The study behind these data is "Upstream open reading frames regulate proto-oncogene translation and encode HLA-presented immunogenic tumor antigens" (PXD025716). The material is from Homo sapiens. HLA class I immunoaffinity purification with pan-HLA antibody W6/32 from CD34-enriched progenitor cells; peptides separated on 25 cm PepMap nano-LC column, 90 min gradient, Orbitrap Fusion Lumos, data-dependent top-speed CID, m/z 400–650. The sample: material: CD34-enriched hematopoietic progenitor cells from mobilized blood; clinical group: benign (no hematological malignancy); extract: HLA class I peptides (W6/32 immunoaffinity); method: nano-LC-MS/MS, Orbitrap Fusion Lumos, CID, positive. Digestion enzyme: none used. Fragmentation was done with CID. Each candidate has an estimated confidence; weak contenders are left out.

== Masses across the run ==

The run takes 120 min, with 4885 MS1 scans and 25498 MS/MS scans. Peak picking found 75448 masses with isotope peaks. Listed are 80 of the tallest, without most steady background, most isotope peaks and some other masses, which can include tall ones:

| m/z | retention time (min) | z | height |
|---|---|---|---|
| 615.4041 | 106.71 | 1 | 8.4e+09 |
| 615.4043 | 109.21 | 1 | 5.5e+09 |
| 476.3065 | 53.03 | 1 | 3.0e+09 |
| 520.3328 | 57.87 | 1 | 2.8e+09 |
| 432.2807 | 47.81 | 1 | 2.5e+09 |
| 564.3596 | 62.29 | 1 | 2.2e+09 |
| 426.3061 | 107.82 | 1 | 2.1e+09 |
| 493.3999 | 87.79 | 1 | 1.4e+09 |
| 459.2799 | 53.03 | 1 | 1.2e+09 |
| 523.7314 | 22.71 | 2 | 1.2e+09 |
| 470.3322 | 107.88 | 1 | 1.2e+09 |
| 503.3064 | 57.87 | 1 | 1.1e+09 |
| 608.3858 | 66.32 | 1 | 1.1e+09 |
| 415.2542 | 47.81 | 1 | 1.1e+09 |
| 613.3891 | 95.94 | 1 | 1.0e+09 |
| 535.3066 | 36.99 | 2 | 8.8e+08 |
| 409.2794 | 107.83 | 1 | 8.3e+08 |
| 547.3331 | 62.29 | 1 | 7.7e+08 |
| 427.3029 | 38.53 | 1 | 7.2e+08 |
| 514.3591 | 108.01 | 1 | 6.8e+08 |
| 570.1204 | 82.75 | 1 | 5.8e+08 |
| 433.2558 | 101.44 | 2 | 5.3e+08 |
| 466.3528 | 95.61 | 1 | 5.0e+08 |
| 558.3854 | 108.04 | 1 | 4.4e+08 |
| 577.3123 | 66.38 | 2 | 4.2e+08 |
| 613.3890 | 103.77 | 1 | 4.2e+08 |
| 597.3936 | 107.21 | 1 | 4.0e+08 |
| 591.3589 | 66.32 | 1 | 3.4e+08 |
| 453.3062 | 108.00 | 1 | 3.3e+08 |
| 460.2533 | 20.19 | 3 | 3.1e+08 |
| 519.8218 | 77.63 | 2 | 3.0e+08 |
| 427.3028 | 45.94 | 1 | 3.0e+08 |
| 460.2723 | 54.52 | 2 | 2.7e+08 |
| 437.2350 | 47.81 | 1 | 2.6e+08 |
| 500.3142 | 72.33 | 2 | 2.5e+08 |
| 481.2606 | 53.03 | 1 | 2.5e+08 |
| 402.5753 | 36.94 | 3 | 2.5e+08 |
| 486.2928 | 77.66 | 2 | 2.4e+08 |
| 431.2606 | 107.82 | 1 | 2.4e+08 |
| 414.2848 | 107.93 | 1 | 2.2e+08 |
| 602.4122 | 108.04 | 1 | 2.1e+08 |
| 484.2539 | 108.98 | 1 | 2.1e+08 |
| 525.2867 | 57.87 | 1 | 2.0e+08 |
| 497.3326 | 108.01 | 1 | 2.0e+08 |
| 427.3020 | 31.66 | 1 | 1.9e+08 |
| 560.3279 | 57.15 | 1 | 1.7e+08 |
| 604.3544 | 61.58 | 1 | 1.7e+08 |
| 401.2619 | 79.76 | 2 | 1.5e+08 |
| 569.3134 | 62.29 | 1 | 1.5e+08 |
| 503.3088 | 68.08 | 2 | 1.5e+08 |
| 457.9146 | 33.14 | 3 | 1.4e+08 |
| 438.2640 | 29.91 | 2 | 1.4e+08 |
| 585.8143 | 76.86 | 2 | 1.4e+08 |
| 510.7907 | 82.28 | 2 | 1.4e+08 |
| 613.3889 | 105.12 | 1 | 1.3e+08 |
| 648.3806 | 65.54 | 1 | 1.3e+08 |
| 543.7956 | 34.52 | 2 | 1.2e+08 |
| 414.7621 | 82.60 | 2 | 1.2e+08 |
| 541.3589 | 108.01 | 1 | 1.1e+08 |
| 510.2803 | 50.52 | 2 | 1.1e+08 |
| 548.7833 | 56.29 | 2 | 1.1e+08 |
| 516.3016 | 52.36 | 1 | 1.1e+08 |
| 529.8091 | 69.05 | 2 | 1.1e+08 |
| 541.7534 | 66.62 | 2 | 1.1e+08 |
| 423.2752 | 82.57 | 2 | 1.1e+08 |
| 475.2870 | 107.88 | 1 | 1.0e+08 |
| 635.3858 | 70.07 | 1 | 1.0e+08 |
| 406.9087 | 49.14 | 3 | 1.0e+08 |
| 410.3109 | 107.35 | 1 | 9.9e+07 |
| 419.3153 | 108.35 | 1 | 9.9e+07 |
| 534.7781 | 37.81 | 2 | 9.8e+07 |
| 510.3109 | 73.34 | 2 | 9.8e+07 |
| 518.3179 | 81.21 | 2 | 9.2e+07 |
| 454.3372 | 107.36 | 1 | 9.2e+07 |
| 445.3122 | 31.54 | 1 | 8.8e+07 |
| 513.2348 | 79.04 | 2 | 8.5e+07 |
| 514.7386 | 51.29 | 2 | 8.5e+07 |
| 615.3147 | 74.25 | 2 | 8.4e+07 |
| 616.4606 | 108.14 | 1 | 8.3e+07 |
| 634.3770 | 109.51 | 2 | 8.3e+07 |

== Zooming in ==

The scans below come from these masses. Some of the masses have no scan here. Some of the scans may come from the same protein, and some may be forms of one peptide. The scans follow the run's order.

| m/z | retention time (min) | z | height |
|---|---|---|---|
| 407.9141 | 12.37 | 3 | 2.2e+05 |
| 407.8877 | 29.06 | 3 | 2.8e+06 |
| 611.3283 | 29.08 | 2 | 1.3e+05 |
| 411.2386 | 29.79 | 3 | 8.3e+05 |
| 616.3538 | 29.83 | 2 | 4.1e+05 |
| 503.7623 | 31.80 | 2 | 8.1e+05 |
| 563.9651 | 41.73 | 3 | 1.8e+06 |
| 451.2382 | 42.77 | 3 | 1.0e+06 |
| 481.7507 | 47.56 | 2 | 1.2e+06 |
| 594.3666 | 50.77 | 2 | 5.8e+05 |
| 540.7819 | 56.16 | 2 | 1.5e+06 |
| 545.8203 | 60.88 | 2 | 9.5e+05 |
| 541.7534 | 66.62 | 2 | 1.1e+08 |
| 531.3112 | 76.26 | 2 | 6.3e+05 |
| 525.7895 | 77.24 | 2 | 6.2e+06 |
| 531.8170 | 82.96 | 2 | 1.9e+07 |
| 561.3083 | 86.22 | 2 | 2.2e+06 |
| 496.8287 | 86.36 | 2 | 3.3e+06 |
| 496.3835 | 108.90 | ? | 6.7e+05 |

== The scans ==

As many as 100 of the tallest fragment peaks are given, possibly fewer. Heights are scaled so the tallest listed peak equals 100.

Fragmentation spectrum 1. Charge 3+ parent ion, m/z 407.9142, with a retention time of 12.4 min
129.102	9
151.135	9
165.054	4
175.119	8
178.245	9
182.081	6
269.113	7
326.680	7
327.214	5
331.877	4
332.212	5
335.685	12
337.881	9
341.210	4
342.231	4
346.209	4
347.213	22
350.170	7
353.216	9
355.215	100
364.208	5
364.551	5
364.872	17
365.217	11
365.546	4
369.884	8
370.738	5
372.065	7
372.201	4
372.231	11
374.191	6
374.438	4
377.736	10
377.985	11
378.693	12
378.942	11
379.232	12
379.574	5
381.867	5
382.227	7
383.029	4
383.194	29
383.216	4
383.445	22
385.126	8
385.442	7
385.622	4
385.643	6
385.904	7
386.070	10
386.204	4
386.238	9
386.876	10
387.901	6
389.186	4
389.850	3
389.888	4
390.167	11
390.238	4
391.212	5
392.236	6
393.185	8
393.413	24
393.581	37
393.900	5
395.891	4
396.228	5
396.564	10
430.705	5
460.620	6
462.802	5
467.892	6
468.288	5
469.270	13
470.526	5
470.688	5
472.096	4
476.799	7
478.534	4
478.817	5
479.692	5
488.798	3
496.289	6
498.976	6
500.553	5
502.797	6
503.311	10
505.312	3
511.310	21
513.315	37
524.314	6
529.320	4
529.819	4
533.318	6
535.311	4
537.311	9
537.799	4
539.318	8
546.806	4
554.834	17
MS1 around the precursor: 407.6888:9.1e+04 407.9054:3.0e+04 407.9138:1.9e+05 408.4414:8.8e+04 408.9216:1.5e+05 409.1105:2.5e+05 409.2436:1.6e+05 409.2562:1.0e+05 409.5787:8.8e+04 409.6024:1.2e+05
Interpretation: KRLDAVRHAR, probability 99%
Protein: E3 ubiquitin-protein transferase MAEA (MAEA, Q7L5Y9)
Identified fragments:
| m/z | ion |
|---|---|
| 355.215 | y6(2+) |
| 513.315 | b4 |
| 469.270 | y8(2+) |
| 365.217 | y9(3+) |
| 175.119 | y1 |
| 539.318 | y4 |
| 524.314 | b9(2+) |
| 496.289 | b4-NH3 |
| 327.214 | internal AVR |
| 383.216 | y3 |
| 488.798 | b8(2+) |

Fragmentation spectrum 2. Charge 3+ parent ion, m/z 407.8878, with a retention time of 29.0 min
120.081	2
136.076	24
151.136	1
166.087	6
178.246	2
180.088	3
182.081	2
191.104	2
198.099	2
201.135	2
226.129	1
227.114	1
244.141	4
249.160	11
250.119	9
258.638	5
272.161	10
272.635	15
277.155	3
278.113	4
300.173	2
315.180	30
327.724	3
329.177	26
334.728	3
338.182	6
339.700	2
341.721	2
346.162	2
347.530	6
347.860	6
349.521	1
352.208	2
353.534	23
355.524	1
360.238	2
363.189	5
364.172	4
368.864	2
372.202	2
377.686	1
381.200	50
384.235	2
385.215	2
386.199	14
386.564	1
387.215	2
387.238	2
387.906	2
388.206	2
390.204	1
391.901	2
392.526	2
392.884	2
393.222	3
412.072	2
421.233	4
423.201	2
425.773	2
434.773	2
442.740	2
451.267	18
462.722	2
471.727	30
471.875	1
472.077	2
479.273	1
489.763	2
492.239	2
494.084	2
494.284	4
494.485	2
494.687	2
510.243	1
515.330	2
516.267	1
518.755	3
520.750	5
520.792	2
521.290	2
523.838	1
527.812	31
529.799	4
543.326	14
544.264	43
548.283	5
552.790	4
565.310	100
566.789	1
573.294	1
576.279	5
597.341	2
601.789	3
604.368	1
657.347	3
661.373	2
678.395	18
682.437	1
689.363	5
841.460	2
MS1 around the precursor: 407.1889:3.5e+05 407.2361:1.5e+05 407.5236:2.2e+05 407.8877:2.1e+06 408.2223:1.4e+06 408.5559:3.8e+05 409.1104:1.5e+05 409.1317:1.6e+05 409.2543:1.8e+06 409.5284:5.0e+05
Interpretation: SRHYLNIRY, probability 99%
Protein: Probable maltase-glucoamylase 2 (MGAM2, Q2M2H8) (or a close relative)
Identified fragments:
| m/z | ion |
|---|---|
| 565.310 | y4 |
| 381.200 | b3 |
| 544.264 | b4 |
| 329.177 | b5(2+) |
| 136.076 | immonium Y |
| 451.267 | y3 |
| 678.395 | y5 |
| 272.635 | b4(2+) |
| 386.199 | b6(2+) |
| 249.160 | internal YL-CO |
| 338.182 | y2 |
| 548.283 | y4-NH3 |
| 363.189 | b3-H2O |
| 244.141 | b2 |
| 421.233 | y6(2+) |
| 364.172 | b3-NH3 |
| 277.155 | internal YL |
| 657.347 | b5 |
| 182.081 | y1 |
| 489.763 | y7(2+) |
| 191.104 | b3(2+) |
| 841.460 | y6 |
| 384.235 | internal NIR |
| 521.290 | b8(2+)+i |
| 520.792 | b8(2+) |
| 442.740 | b7(2+) |
| 339.700 | y5(2+) |
| 661.373 | y5-NH3 |
| 377.686 | b6-NH3(2+) |
| 227.114 | b2-NH3 |
| 226.129 | b2-H2O |
| 516.267 | a4 |

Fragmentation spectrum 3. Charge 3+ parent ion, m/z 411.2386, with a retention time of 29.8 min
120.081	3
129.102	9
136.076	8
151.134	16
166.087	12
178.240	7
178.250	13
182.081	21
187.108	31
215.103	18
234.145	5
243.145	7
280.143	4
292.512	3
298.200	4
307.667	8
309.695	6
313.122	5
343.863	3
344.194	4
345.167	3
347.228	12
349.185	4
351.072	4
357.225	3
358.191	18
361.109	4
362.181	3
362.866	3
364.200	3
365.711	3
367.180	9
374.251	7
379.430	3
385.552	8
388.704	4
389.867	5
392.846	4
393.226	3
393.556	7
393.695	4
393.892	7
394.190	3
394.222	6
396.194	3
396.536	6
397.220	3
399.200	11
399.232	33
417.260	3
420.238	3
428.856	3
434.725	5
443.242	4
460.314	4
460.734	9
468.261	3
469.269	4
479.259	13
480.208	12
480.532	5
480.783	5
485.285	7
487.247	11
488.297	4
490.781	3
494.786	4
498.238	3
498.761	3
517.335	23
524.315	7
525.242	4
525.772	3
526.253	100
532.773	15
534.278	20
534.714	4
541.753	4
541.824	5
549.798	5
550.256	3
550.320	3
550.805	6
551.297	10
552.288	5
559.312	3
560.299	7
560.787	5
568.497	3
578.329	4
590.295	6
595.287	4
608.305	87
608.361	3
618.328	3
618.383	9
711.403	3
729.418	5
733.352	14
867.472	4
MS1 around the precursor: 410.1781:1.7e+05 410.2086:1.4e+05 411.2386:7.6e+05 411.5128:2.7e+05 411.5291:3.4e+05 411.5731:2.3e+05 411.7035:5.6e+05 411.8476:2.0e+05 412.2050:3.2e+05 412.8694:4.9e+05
Interpretation: SRLQETGLLSK, probability 99%
Protein: Histone deacetylase 5 (HDAC5, Q9UQL6)
Identified fragments:
| m/z | ion |
|---|---|
| 517.335 | y5 |
| 358.191 | b6(2+) |
| 347.228 | y3 |
| 129.102 | y1-H2O |
| 618.383 | y6 |
| 307.667 | b5(2+) |
| 243.145 | b4(2+) |
| 485.285 | b4 |
| 309.695 | y6(2+) |
| 234.145 | y2 |
| 729.418 | y7-H2O |
| 494.786 | y9(2+) |
| 349.185 | b6-H2O(2+) |
| 460.314 | y4 |
| 443.242 | b8(2+) |
| 867.472 | b8-H2O |
| 490.781 | b9-H2O(2+) |
| 468.261 | b4-NH3 |
| 357.225 | b3 |

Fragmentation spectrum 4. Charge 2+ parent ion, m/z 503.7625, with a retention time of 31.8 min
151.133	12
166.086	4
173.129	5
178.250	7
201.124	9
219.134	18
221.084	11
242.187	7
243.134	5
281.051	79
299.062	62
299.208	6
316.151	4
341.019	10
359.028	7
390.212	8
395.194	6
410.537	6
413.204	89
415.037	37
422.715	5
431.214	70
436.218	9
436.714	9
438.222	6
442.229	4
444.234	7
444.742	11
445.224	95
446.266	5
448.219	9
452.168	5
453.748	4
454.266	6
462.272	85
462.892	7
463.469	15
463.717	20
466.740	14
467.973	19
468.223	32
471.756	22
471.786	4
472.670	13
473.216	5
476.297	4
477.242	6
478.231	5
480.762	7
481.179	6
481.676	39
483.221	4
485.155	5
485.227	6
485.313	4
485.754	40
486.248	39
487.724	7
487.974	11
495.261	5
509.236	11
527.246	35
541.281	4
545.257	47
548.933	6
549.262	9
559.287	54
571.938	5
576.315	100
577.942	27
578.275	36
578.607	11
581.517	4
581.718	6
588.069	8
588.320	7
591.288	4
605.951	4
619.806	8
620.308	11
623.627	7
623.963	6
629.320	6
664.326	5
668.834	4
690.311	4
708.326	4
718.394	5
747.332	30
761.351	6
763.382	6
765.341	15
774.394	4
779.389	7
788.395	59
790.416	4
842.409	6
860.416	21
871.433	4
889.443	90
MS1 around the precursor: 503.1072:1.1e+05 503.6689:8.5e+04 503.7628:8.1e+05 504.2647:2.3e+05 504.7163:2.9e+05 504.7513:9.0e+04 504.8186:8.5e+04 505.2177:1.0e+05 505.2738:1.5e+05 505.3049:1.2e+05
Interpretation: KIGYNPDTV, probability 99%
Protein: Elongation factor 1-alpha 1 (EEF1A1, P68104) (or a close relative)
Identified fragments:
| m/z | ion |
|---|---|
| 576.315 | b5 |
| 445.224 | b8(2+) |
| 889.443 | b8 |
| 413.204 | y4-H2O |
| 462.272 | b4 |
| 431.214 | y4 |
| 788.395 | b7 |
| 559.287 | b5-NH3 |
| 545.257 | y5 |
| 527.246 | y5-H2O |
| 747.332 | y7-H2O |
| 860.416 | y8-H2O |
| 219.134 | y2 |
| 765.341 | y7 |
| 436.714 | b8-NH3(2+) |
| 448.219 | internal IGYN |
| 436.218 | b8-H2O(2+) |
| 201.124 | y2-H2O |
| 242.187 | b2 |
| 299.208 | b3 |
| 690.311 | y6-H2O |
| 316.151 | y3-H2O |
| 871.433 | b8-H2O |
| 708.326 | y6 |

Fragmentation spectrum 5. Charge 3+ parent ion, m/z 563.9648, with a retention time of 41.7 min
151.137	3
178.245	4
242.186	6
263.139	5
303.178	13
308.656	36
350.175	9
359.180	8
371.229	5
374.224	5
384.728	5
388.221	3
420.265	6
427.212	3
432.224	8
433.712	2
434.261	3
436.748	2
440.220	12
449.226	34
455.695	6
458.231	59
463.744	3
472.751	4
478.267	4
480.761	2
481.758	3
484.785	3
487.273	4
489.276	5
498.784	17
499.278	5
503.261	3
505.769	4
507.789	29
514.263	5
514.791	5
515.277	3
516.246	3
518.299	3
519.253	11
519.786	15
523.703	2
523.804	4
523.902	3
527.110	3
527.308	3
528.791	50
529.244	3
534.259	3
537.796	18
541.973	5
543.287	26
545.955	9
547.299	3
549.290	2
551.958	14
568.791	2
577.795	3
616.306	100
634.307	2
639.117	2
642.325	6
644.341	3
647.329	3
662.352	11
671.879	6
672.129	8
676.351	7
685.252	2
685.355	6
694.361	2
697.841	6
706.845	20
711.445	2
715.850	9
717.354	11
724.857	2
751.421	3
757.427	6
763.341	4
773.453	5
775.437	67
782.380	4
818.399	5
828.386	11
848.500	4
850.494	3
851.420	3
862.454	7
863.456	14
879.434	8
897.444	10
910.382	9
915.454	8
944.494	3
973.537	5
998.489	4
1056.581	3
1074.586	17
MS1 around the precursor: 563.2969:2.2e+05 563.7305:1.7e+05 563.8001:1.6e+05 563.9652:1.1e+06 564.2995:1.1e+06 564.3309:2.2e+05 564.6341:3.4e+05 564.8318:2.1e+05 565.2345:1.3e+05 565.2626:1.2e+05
Interpretation: IKEFGSLPTTPSEQR, probability 99%
Protein: Syntaxin-7 (STX7, O15400)
Identified fragments:
| m/z | ion |
|---|---|
| 616.306 | y5 |
| 775.437 | b7 |
| 458.231 | y8(2+) |
| 528.791 | b10-H2O(2+) |
| 308.656 | y5(2+) |
| 449.226 | y8-H2O(2+) |
| 537.796 | b10(2+) |
| 1074.586 | b10 |
| 303.178 | y2 |
| 662.352 | b6 |
| 717.354 | y6 |
| 519.253 | y4 |
| 897.444 | y8-H2O |
| 350.175 | y6-H2O(2+) |
| 715.850 | y13-H2O(2+) |
| 915.454 | y8 |
| 359.180 | y6(2+) |
| 432.224 | y3 |
| 685.355 | b13-H2O(2+) |
| 757.427 | b7-H2O |
| 242.186 | b2 |
| 973.537 | b9 |
| 818.399 | y7 |
| 371.229 | b3 |
| 505.769 | y9-H2O(2+) |
| 487.273 | b9(2+) |
| 478.267 | b9-H2O(2+) |
| 518.299 | b4 |
| 388.221 | b7(2+) |
| 577.795 | y11-H2O(2+) |
| 644.341 | b6-H2O |
| 1056.581 | b10-H2O |
| 436.748 | b8(2+) |
| 694.361 | b13(2+) |
| 724.857 | y13(2+) |
Looks chimeric with: KELNILHEM [z=2] - y4 529.244, y5 642.325, b6 711.445, b7 848.500

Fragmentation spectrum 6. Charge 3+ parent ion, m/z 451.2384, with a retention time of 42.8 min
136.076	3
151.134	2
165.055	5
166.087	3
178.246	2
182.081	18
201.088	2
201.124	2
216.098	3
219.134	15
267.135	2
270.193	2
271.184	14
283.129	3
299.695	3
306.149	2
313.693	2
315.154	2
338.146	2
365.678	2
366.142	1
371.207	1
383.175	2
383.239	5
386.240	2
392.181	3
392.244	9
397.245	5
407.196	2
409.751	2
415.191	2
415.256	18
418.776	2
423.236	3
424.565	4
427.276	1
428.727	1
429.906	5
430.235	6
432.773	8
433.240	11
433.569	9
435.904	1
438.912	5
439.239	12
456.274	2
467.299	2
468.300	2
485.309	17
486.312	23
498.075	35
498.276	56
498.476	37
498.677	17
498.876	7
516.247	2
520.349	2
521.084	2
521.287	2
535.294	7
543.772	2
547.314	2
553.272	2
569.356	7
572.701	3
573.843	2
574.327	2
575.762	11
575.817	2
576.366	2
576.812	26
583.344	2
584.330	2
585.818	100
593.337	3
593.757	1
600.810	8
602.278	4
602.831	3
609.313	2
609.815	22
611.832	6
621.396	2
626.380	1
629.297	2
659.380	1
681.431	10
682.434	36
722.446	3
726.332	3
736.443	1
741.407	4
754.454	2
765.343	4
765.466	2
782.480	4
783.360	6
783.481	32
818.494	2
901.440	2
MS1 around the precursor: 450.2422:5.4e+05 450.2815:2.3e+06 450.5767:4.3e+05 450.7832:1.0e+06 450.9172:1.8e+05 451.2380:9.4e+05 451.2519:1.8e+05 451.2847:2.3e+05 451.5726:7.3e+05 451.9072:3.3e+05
Interpretation: LRWIGDKEATY, probability 99%
Protein: Ribonucleoside-diphosphate reductase subunit M2 (RRM2, P31350)
Identified fragments:
| m/z | ion |
|---|---|
| 585.818 | b10(2+) |
| 576.812 | b10-H2O(2+) |
| 182.081 | y1 |
| 569.356 | b4 |
| 535.294 | b9(2+) |
| 783.360 | y7 |
| 765.343 | y7-H2O |
| 741.407 | b6 |
| 136.076 | immonium Y |
| 726.332 | y6 |
| 392.181 | y7(2+) |
| 283.129 | y2 |
| 456.274 | b3 |
| 313.693 | b5(2+) |
| 383.175 | y7-H2O(2+) |
| 270.193 | b2 |
| 626.380 | b5 |
| 371.207 | b6(2+) |
Looks chimeric with: KLGSVPVTV [z=2] - y2 219.134, b4 386.240, y4 415.256, b5 485.309, b7 681.431, b8 782.480

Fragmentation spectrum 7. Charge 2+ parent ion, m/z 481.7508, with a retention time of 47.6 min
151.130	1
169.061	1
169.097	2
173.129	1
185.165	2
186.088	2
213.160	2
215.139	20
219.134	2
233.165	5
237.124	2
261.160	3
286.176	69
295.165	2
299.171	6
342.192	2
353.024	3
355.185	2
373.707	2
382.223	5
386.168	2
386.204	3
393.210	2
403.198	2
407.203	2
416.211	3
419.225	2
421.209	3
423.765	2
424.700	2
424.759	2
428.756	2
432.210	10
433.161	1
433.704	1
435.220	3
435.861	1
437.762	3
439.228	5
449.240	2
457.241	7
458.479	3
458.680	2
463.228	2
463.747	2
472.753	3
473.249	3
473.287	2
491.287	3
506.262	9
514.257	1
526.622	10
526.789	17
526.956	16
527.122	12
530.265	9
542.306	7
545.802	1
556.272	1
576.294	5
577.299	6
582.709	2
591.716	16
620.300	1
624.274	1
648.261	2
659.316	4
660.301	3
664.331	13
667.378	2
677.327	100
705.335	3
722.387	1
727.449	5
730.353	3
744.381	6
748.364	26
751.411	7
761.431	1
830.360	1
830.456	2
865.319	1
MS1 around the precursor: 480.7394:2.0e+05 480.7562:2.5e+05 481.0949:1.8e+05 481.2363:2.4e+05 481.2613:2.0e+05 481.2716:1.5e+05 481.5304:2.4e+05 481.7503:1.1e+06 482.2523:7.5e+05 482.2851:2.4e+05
Interpretation: GQISAGYAPV, probability 99%
Protein: Elongation factor 1-alpha 1 (EEF1A1, P68104) (or a close relative)
Identified fragments:
| m/z | ion |
|---|---|
| 677.327 | b7 |
| 286.176 | y3 |
| 748.364 | b8 |
| 215.139 | y2 |
| 664.331 | y7 |
| 506.262 | y5 |
| 457.241 | b5 |
| 577.299 | y6 |
| 299.171 | b3 |
| 439.228 | b5-H2O |
| 659.316 | b7-H2O |
| 660.301 | b7-NH3 |
| 386.204 | b4 |
| 730.353 | b8-H2O |
| 186.088 | b2 |
| 169.097 | internal AP |
| 449.240 | y4 |
| 169.061 | b2-NH3 |

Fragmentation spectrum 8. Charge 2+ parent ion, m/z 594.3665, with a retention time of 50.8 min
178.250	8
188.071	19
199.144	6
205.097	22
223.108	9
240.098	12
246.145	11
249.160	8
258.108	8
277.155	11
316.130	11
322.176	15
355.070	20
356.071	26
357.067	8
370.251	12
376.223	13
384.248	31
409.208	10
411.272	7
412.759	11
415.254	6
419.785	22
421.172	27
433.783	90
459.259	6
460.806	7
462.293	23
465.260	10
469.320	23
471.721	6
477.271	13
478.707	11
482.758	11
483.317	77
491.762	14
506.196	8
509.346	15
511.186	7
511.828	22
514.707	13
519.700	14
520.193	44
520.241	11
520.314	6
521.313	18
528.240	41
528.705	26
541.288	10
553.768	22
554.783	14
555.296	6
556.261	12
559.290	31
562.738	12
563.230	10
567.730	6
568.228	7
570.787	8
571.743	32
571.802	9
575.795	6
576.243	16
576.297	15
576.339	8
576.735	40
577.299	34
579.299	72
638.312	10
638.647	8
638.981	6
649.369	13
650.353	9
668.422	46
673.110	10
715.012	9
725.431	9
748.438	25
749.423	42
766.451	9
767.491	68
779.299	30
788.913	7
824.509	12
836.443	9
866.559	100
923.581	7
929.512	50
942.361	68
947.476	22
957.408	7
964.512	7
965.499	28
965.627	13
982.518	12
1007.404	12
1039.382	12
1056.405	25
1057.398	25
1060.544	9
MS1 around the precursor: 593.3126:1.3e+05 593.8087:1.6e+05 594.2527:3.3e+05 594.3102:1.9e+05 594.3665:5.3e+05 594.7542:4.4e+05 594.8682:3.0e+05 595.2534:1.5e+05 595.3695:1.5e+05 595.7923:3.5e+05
Interpretation: KRNIGVVVVGF, probability 99%
Protein: Serine palmitoyltransferase 2 (SPTLC2, O15270)
Identified fragments:
| m/z | ion |
|---|---|
| 866.559 | b8 |
| 433.783 | b8(2+) |
| 483.317 | b9(2+) |
| 767.491 | b7 |
| 668.422 | b6 |
| 384.248 | b7(2+) |
| 511.828 | b10(2+) |
| 322.176 | y3 |
| 965.627 | b9 |
| 223.108 | y2 |
| 520.314 | y5 |
Looks chimeric with: QEPKALVSEW [z=2] - y1 205.097, b2 258.108, y3 421.172, y4 520.241, b7 766.451, y8 929.512, b9 982.518

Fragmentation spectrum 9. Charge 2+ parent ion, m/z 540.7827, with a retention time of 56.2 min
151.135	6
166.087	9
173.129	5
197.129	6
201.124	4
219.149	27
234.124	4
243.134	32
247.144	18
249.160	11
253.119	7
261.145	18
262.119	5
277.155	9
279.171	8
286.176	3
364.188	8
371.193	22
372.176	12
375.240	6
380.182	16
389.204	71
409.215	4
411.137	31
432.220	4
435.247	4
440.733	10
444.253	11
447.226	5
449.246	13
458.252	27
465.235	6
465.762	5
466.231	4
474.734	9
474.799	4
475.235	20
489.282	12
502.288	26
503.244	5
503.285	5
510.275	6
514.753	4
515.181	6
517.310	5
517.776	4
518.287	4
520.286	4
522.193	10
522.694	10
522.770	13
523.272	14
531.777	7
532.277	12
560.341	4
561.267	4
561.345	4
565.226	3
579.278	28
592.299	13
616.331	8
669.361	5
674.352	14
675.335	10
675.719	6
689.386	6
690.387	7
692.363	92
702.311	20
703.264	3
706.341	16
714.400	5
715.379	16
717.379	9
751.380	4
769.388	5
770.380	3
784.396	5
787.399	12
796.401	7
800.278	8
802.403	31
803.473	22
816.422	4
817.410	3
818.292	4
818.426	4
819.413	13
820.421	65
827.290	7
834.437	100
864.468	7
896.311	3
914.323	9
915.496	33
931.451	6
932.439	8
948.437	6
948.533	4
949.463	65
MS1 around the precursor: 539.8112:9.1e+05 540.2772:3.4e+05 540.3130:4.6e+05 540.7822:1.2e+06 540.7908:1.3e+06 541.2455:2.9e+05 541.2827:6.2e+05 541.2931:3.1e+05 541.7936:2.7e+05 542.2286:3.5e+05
Interpretation: VYTTNIQEL, probability 99%
Protein: Leupaxin (LPXN, O60711)
Identified fragments:
| m/z | ion |
|---|---|
| 692.363 | b6 |
| 389.204 | y3 |
| 820.421 | b7 |
| 949.463 | b8 |
| 243.134 | y2-H2O |
| 802.403 | b7-H2O |
| 579.278 | b5 |
| 502.288 | y4 |
| 371.193 | y3-H2O |
| 261.145 | y2 |
| 674.352 | b6-H2O |
| 372.176 | y3-NH3 |
| 675.335 | b6-NH3 |
| 717.379 | y6 |
| 364.188 | b3 |
| 616.331 | y5 |
| 932.439 | b8-NH3 |
| 531.777 | prec-H2O(2+) |
| 931.451 | b8-H2O |
| 465.235 | b4 |
| 447.226 | b4-H2O |
| 818.426 | y7 |
| 561.267 | b5-H2O |
Looks chimeric with: FVKNPESLF [z=2] - y1 166.087, b2 247.144, y2 279.171, b3 375.240, b4 489.282, y5 592.299, y6 706.341, b6 715.379, y7 834.437, b8 915.496

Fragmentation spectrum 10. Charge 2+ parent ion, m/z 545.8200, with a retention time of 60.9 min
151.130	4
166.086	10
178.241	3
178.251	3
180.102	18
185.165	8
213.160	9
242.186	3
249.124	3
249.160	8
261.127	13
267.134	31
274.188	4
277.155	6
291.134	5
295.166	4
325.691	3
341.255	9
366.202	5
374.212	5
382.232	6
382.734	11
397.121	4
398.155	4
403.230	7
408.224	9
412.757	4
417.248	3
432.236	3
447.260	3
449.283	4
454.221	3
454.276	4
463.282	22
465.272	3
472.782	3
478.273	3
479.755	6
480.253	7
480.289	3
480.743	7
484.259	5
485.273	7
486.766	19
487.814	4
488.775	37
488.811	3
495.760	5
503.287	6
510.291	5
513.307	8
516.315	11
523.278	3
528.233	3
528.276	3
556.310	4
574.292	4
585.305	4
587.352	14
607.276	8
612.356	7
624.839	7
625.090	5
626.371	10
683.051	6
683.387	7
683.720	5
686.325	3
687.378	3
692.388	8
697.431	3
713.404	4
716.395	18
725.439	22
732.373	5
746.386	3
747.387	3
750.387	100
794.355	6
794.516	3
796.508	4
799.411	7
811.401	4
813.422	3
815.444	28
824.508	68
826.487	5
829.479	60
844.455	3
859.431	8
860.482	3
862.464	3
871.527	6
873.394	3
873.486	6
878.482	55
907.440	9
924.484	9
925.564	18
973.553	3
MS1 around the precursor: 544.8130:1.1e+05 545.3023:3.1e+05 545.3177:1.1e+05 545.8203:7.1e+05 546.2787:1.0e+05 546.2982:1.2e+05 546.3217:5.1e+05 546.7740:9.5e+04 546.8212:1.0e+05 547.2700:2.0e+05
Interpretation: VLKPGMVVTF, probability 99%
Protein: Elongation factor 1-alpha 1 (EEF1A1, P68104) (or a close relative)
Identified fragments:
| m/z | ion |
|---|---|
| 750.387 | y7 |
| 824.508 | b8 |
| 878.482 | y8 |
| 267.134 | y2 |
| 725.439 | b7 |
| 463.282 | b9(2+) |
| 925.564 | b9 |
| 626.371 | b6 |
| 166.086 | y1 |
| 341.255 | b3 |
| 213.160 | b2 |
| 185.165 | a2 |
| 484.259 | internal PGMVV |
| 732.373 | y7-H2O |
| 366.202 | y3 |
| 796.508 | a8 |
| 454.276 | b9-H2O(2+) |
| 412.757 | b8(2+) |
| 585.305 | internal PGMVVT |
| 465.272 | y4 |
| 447.260 | y4-H2O |
| 249.124 | y2-H2O |
| 973.553 | y9-H2O |
| 242.186 | internal LK |
Looks chimeric with: IM[+15.9949]LEALERV [z=2] - b2 261.127, y2 274.188, b3 374.212, y3 403.230, y4 516.315, b5 574.292, y5 587.352, b6 687.378, y6 716.395, y7 829.479

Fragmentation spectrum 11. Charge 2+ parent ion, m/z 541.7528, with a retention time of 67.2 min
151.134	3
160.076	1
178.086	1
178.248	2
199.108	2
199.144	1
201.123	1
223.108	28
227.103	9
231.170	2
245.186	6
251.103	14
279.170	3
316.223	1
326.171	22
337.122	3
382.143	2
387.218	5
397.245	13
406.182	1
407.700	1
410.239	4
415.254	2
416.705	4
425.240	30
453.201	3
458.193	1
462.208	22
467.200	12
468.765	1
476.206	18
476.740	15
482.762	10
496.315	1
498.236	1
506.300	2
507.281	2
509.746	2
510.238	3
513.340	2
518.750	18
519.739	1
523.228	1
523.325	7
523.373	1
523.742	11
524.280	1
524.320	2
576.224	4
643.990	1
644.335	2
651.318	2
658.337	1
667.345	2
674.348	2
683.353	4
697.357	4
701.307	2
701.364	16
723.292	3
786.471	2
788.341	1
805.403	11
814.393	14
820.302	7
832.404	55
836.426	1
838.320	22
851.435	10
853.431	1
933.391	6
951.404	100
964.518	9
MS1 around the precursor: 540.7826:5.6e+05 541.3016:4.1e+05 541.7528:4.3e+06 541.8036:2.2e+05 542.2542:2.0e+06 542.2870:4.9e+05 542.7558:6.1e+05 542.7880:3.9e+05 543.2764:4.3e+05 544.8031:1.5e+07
Interpretation: SYMGHFDLL, probability 99%
Protein: Splicing factor 3B subunit 5 (SF3B5, Q9BWJ5)
Identified fragments:
| m/z | ion |
|---|---|
| 951.404 | b8 |
| 832.404 | y7 |
| 223.108 | a2 |
| 838.320 | b7 |
| 476.206 | b8(2+) |
| 701.364 | y6 |
| 251.103 | b2 |
| 814.393 | y7-H2O |
| 467.200 | b8-H2O(2+) |
| 820.302 | b7-H2O |
| 933.391 | b8-H2O |
| 245.186 | y2 |
| 576.224 | b5 |
| 683.353 | y6-H2O |
| 416.705 | y7(2+) |
| 723.292 | b6 |
| 507.281 | y4 |
| 644.335 | y5 |
| 382.143 | b3 |
| 498.236 | y8(2+) |
| 407.700 | y7-H2O(2+) |

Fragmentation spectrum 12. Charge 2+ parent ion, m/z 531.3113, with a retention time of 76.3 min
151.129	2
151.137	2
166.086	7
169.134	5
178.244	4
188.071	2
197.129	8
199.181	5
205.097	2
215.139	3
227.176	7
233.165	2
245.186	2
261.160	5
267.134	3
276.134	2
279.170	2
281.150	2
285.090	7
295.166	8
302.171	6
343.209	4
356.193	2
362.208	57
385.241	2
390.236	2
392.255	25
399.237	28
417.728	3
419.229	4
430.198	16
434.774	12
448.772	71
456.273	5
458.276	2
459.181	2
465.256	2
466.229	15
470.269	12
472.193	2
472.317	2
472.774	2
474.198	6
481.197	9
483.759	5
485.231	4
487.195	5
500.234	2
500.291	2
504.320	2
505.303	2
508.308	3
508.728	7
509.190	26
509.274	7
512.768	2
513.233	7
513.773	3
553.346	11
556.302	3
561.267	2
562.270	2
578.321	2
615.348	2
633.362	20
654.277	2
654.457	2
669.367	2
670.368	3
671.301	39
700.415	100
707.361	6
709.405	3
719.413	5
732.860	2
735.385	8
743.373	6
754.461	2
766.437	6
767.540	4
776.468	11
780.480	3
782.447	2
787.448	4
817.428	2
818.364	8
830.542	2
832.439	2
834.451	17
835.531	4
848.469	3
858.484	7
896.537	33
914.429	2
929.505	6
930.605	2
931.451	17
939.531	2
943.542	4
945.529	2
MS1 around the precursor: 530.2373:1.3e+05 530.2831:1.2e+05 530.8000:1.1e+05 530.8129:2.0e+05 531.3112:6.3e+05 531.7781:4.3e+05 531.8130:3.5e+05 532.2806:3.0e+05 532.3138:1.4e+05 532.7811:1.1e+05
Interpretation: SRVPLFPVF, probability 99%
Protein: Trimeric intracellular cation channel type A (TMEM38A, Q9H6F2)
Identified fragments:
| m/z | ion |
|---|---|
| 700.415 | b6 |
| 448.772 | b8(2+) |
| 362.208 | y3 |
| 896.537 | b8 |
| 399.237 | b7(2+) |
| 553.346 | b5 |
| 197.129 | internal VP |
| 509.274 | y4 |
| 166.086 | y1 |
| 261.160 | internal LF |
| 719.413 | y6 |
| 169.134 | internal VP-CO |
| 343.209 | b3 |
| 233.165 | internal LF-CO |
| 390.236 | b7-H2O(2+) |

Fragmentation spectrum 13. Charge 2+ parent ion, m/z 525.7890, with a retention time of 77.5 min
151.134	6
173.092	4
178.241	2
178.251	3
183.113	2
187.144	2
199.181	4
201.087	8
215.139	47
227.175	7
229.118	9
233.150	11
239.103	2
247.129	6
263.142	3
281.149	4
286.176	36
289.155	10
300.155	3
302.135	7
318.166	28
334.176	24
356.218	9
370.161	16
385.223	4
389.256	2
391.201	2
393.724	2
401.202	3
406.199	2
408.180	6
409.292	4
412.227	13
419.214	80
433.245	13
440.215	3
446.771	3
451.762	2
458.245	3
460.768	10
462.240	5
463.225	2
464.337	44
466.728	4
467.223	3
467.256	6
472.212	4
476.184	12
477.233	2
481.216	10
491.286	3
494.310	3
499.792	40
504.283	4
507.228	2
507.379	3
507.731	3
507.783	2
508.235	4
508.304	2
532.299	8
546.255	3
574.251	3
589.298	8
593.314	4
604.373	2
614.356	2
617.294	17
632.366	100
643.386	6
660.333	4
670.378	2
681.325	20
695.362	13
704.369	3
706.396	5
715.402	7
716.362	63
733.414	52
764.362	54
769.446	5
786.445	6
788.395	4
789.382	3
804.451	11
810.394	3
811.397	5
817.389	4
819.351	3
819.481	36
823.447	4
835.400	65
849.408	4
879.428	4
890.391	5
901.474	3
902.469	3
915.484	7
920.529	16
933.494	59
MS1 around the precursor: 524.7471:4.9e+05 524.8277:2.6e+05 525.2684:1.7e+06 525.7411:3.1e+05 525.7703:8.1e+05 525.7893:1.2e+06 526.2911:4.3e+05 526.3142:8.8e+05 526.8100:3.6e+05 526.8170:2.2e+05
Interpretation: ILEYLTAEV, probability 99%
Protein: Histone H2A.Z (H2AZ1, P0C0S5) (or a close relative)
Identified fragments:
| m/z | ion |
|---|---|
| 632.366 | b5 |
| 419.214 | y4 |
| 933.494 | b8 |
| 733.414 | b6 |
| 318.166 | y3 |
| 695.362 | y6 |
| 804.451 | b7 |
| 229.118 | y2-H2O |
| 356.218 | b3 |
| 532.299 | y5 |
| 915.484 | b8-H2O |
| 227.175 | b2 |
| 715.402 | b6-H2O |
| 302.135 | internal TAE |
| 786.445 | b7-H2O |
| 247.129 | y2 |
| 199.181 | a2 |
| 401.202 | y4-H2O |
| 300.155 | y3-H2O |
| 604.373 | a5 |
| 406.199 | internal LEY |
| 614.356 | b5-H2O |
Looks chimeric with: GLYPDAFAPV [z=2] - y2 215.139, y3 286.176, b3 334.176, y4 433.245, y5 504.283, b5 546.255, b6 617.294, y7 716.362, b7 764.362, b8 835.400, y8 879.428

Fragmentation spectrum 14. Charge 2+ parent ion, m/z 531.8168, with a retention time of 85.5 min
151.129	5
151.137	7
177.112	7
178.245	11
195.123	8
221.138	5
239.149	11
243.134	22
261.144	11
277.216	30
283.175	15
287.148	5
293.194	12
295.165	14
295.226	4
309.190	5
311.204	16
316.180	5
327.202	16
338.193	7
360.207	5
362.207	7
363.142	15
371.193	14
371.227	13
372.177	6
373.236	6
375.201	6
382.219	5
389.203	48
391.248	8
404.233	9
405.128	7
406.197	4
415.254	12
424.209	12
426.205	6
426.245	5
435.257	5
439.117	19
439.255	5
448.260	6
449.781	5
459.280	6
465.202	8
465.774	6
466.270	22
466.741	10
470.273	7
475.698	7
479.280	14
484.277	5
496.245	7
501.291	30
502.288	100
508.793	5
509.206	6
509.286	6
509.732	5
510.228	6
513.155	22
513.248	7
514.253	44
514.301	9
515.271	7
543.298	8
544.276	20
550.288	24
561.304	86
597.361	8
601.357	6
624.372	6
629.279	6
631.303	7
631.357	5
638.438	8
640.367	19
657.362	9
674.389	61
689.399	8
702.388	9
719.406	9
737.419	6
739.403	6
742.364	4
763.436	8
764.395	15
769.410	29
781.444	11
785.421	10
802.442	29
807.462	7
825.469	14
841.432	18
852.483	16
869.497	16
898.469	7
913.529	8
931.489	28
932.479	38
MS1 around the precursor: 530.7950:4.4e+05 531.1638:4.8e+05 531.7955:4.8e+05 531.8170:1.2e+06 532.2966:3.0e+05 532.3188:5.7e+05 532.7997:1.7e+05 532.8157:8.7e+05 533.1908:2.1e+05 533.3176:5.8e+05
Interpretation: no reliable match

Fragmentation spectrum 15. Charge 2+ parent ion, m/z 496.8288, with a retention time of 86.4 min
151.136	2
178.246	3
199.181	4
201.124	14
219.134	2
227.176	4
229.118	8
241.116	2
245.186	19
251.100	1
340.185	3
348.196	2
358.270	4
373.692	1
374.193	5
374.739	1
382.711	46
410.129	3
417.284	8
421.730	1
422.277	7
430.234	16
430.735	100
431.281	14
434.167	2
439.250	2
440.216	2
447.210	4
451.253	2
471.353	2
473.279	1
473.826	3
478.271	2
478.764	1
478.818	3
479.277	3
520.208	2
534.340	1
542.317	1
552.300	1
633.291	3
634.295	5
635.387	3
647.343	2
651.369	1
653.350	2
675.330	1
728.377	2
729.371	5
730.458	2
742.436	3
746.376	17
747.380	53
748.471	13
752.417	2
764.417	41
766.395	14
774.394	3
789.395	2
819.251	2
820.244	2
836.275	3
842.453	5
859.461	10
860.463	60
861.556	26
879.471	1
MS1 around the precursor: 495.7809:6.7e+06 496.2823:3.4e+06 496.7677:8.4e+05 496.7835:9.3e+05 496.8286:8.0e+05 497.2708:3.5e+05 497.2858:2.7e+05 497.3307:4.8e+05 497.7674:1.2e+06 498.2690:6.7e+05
Interpretation: GLLHLTLLL, probability 75%
Protein: Nuclear factor erythroid 2-related factor 3 (NFE2L3, Q9Y4A8), if the peptide is right
Identified fragments:
| m/z | ion |
|---|---|
| 861.556 | b8 |
| 245.186 | y2 |
| 431.281 | b8(2+) |
| 748.471 | b7 |
| 422.277 | b8-H2O(2+) |
| 227.176 | y2-H2O |
| 358.270 | y3 |
| 635.387 | b6 |
| 730.458 | b7-H2O |
| 374.739 | b7(2+) |
| 534.340 | b5 |

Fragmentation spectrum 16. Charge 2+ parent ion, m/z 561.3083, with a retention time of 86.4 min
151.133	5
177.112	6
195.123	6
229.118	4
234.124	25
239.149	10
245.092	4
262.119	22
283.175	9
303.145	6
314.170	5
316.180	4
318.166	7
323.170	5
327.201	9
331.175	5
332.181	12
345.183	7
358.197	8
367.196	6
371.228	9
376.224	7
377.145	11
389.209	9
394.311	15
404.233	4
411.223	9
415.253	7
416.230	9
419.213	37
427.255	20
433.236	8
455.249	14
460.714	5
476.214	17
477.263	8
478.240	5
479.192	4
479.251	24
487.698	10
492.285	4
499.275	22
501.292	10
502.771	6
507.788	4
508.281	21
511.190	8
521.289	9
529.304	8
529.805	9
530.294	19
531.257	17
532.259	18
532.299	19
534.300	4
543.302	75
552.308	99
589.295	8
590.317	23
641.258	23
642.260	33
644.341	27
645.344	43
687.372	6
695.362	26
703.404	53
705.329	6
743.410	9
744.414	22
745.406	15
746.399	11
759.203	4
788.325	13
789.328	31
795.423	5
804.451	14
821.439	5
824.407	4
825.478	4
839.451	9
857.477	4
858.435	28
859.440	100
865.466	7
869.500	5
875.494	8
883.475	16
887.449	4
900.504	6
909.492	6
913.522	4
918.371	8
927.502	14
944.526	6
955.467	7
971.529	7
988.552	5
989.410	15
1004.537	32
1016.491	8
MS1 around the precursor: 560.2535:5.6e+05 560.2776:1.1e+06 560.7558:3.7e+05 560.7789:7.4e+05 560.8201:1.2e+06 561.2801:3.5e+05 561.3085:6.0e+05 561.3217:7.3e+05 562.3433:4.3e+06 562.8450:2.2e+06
Compared with scan 13, the neutral mass is about 71.04 Da heavier. Shared peaks include that scan's y3, y4, y5 and y6. Moved by the same mass: scan 13's b3 to 427.255 (b4 here), b5 to 703.404 (b6 here), b6 to 804.451 (b7 here), b7 to 875.494 (b8 here), b8 to 1004.537 (b9 here).
Interpretation: AILEYLTAEV, probability 99%
Protein: Histone H2A.Z (H2AZ1, P0C0S5) (or a close relative)
Identified fragments:
| m/z | ion |
|---|---|
| 552.308 | prec-H2O(2+) |
| 703.404 | b6 |
| 419.213 | y4 |
| 1004.537 | b9 |
| 695.362 | y6 |
| 590.317 | b5 |
| 427.255 | b4 |
| 532.299 | y5 |
| 804.451 | b7 |
| 875.494 | b8 |
| 318.166 | y3 |
| 824.407 | y7 |
| 229.118 | y2-H2O |
| 857.477 | b8-H2O |

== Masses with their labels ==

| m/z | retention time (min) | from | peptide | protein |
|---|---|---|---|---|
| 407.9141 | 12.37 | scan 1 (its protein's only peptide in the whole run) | KRLDAVRHAR | MAEA (rests on one peptide) |
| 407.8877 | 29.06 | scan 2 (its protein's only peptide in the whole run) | SRHYLNIRY | MGAM2 (or a close relative) (rests on one peptide) |
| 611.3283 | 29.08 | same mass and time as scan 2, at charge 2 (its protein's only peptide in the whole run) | SRHYLNIRY | MGAM2 (or a close relative) (rests on one peptide) |
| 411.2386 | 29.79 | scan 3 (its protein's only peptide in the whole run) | SRLQETGLLSK | HDAC5 (rests on one peptide) |
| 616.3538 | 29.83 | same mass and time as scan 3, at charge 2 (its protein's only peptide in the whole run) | SRLQETGLLSK | HDAC5 (rests on one peptide) |
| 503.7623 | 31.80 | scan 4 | KIGYNPDTV | EEF1A1 (or a close relative) |
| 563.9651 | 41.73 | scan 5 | IKEFGSLPTTPSEQR | STX7 |
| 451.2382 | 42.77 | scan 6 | LRWIGDKEATY | RRM2 |
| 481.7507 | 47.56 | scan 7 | GQISAGYAPV | EEF1A1 (or a close relative) |
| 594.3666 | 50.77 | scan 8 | KRNIGVVVVGF | SPTLC2 |
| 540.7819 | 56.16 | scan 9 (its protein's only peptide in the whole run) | VYTTNIQEL | LPXN (rests on one peptide) |
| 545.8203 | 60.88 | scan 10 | VLKPGMVVTF | EEF1A1 (or a close relative) |
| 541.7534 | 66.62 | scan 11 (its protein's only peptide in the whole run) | SYMGHFDLL | SF3B5 (rests on one peptide) |
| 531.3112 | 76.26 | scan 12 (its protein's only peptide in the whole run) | SRVPLFPVF | TMEM38A (rests on one peptide) |
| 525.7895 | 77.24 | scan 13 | ILEYLTAEV | H2AZ1 (or a close relative) |
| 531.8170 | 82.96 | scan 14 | probably a PEG-type polymer or detergent, in a series 44.026 Da apart in neutral mass | - |
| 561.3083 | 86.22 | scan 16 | AILEYLTAEV | H2AZ1 (or a close relative) |
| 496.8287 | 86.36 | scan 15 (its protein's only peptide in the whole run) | GLLHLTLLL (uncertain) | NFE2L3, if the peptide is right (rests on one peptide) |
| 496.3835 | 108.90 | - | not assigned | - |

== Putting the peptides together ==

- Scans 4, 7 and 10: 3 peptides of Elongation factor 1-alpha 1 (EEF1A1, P68104). These scans cover residues 180-188, 271-280 and 351-360 of its 462 residues. Each could also come from a close relative.
- Scans 13 and 16: 2 peptides of Histone H2A.Z (H2AZ1, P0C0S5). These scans cover residues 57-66 of its 128 residues. Each could also come from a close relative.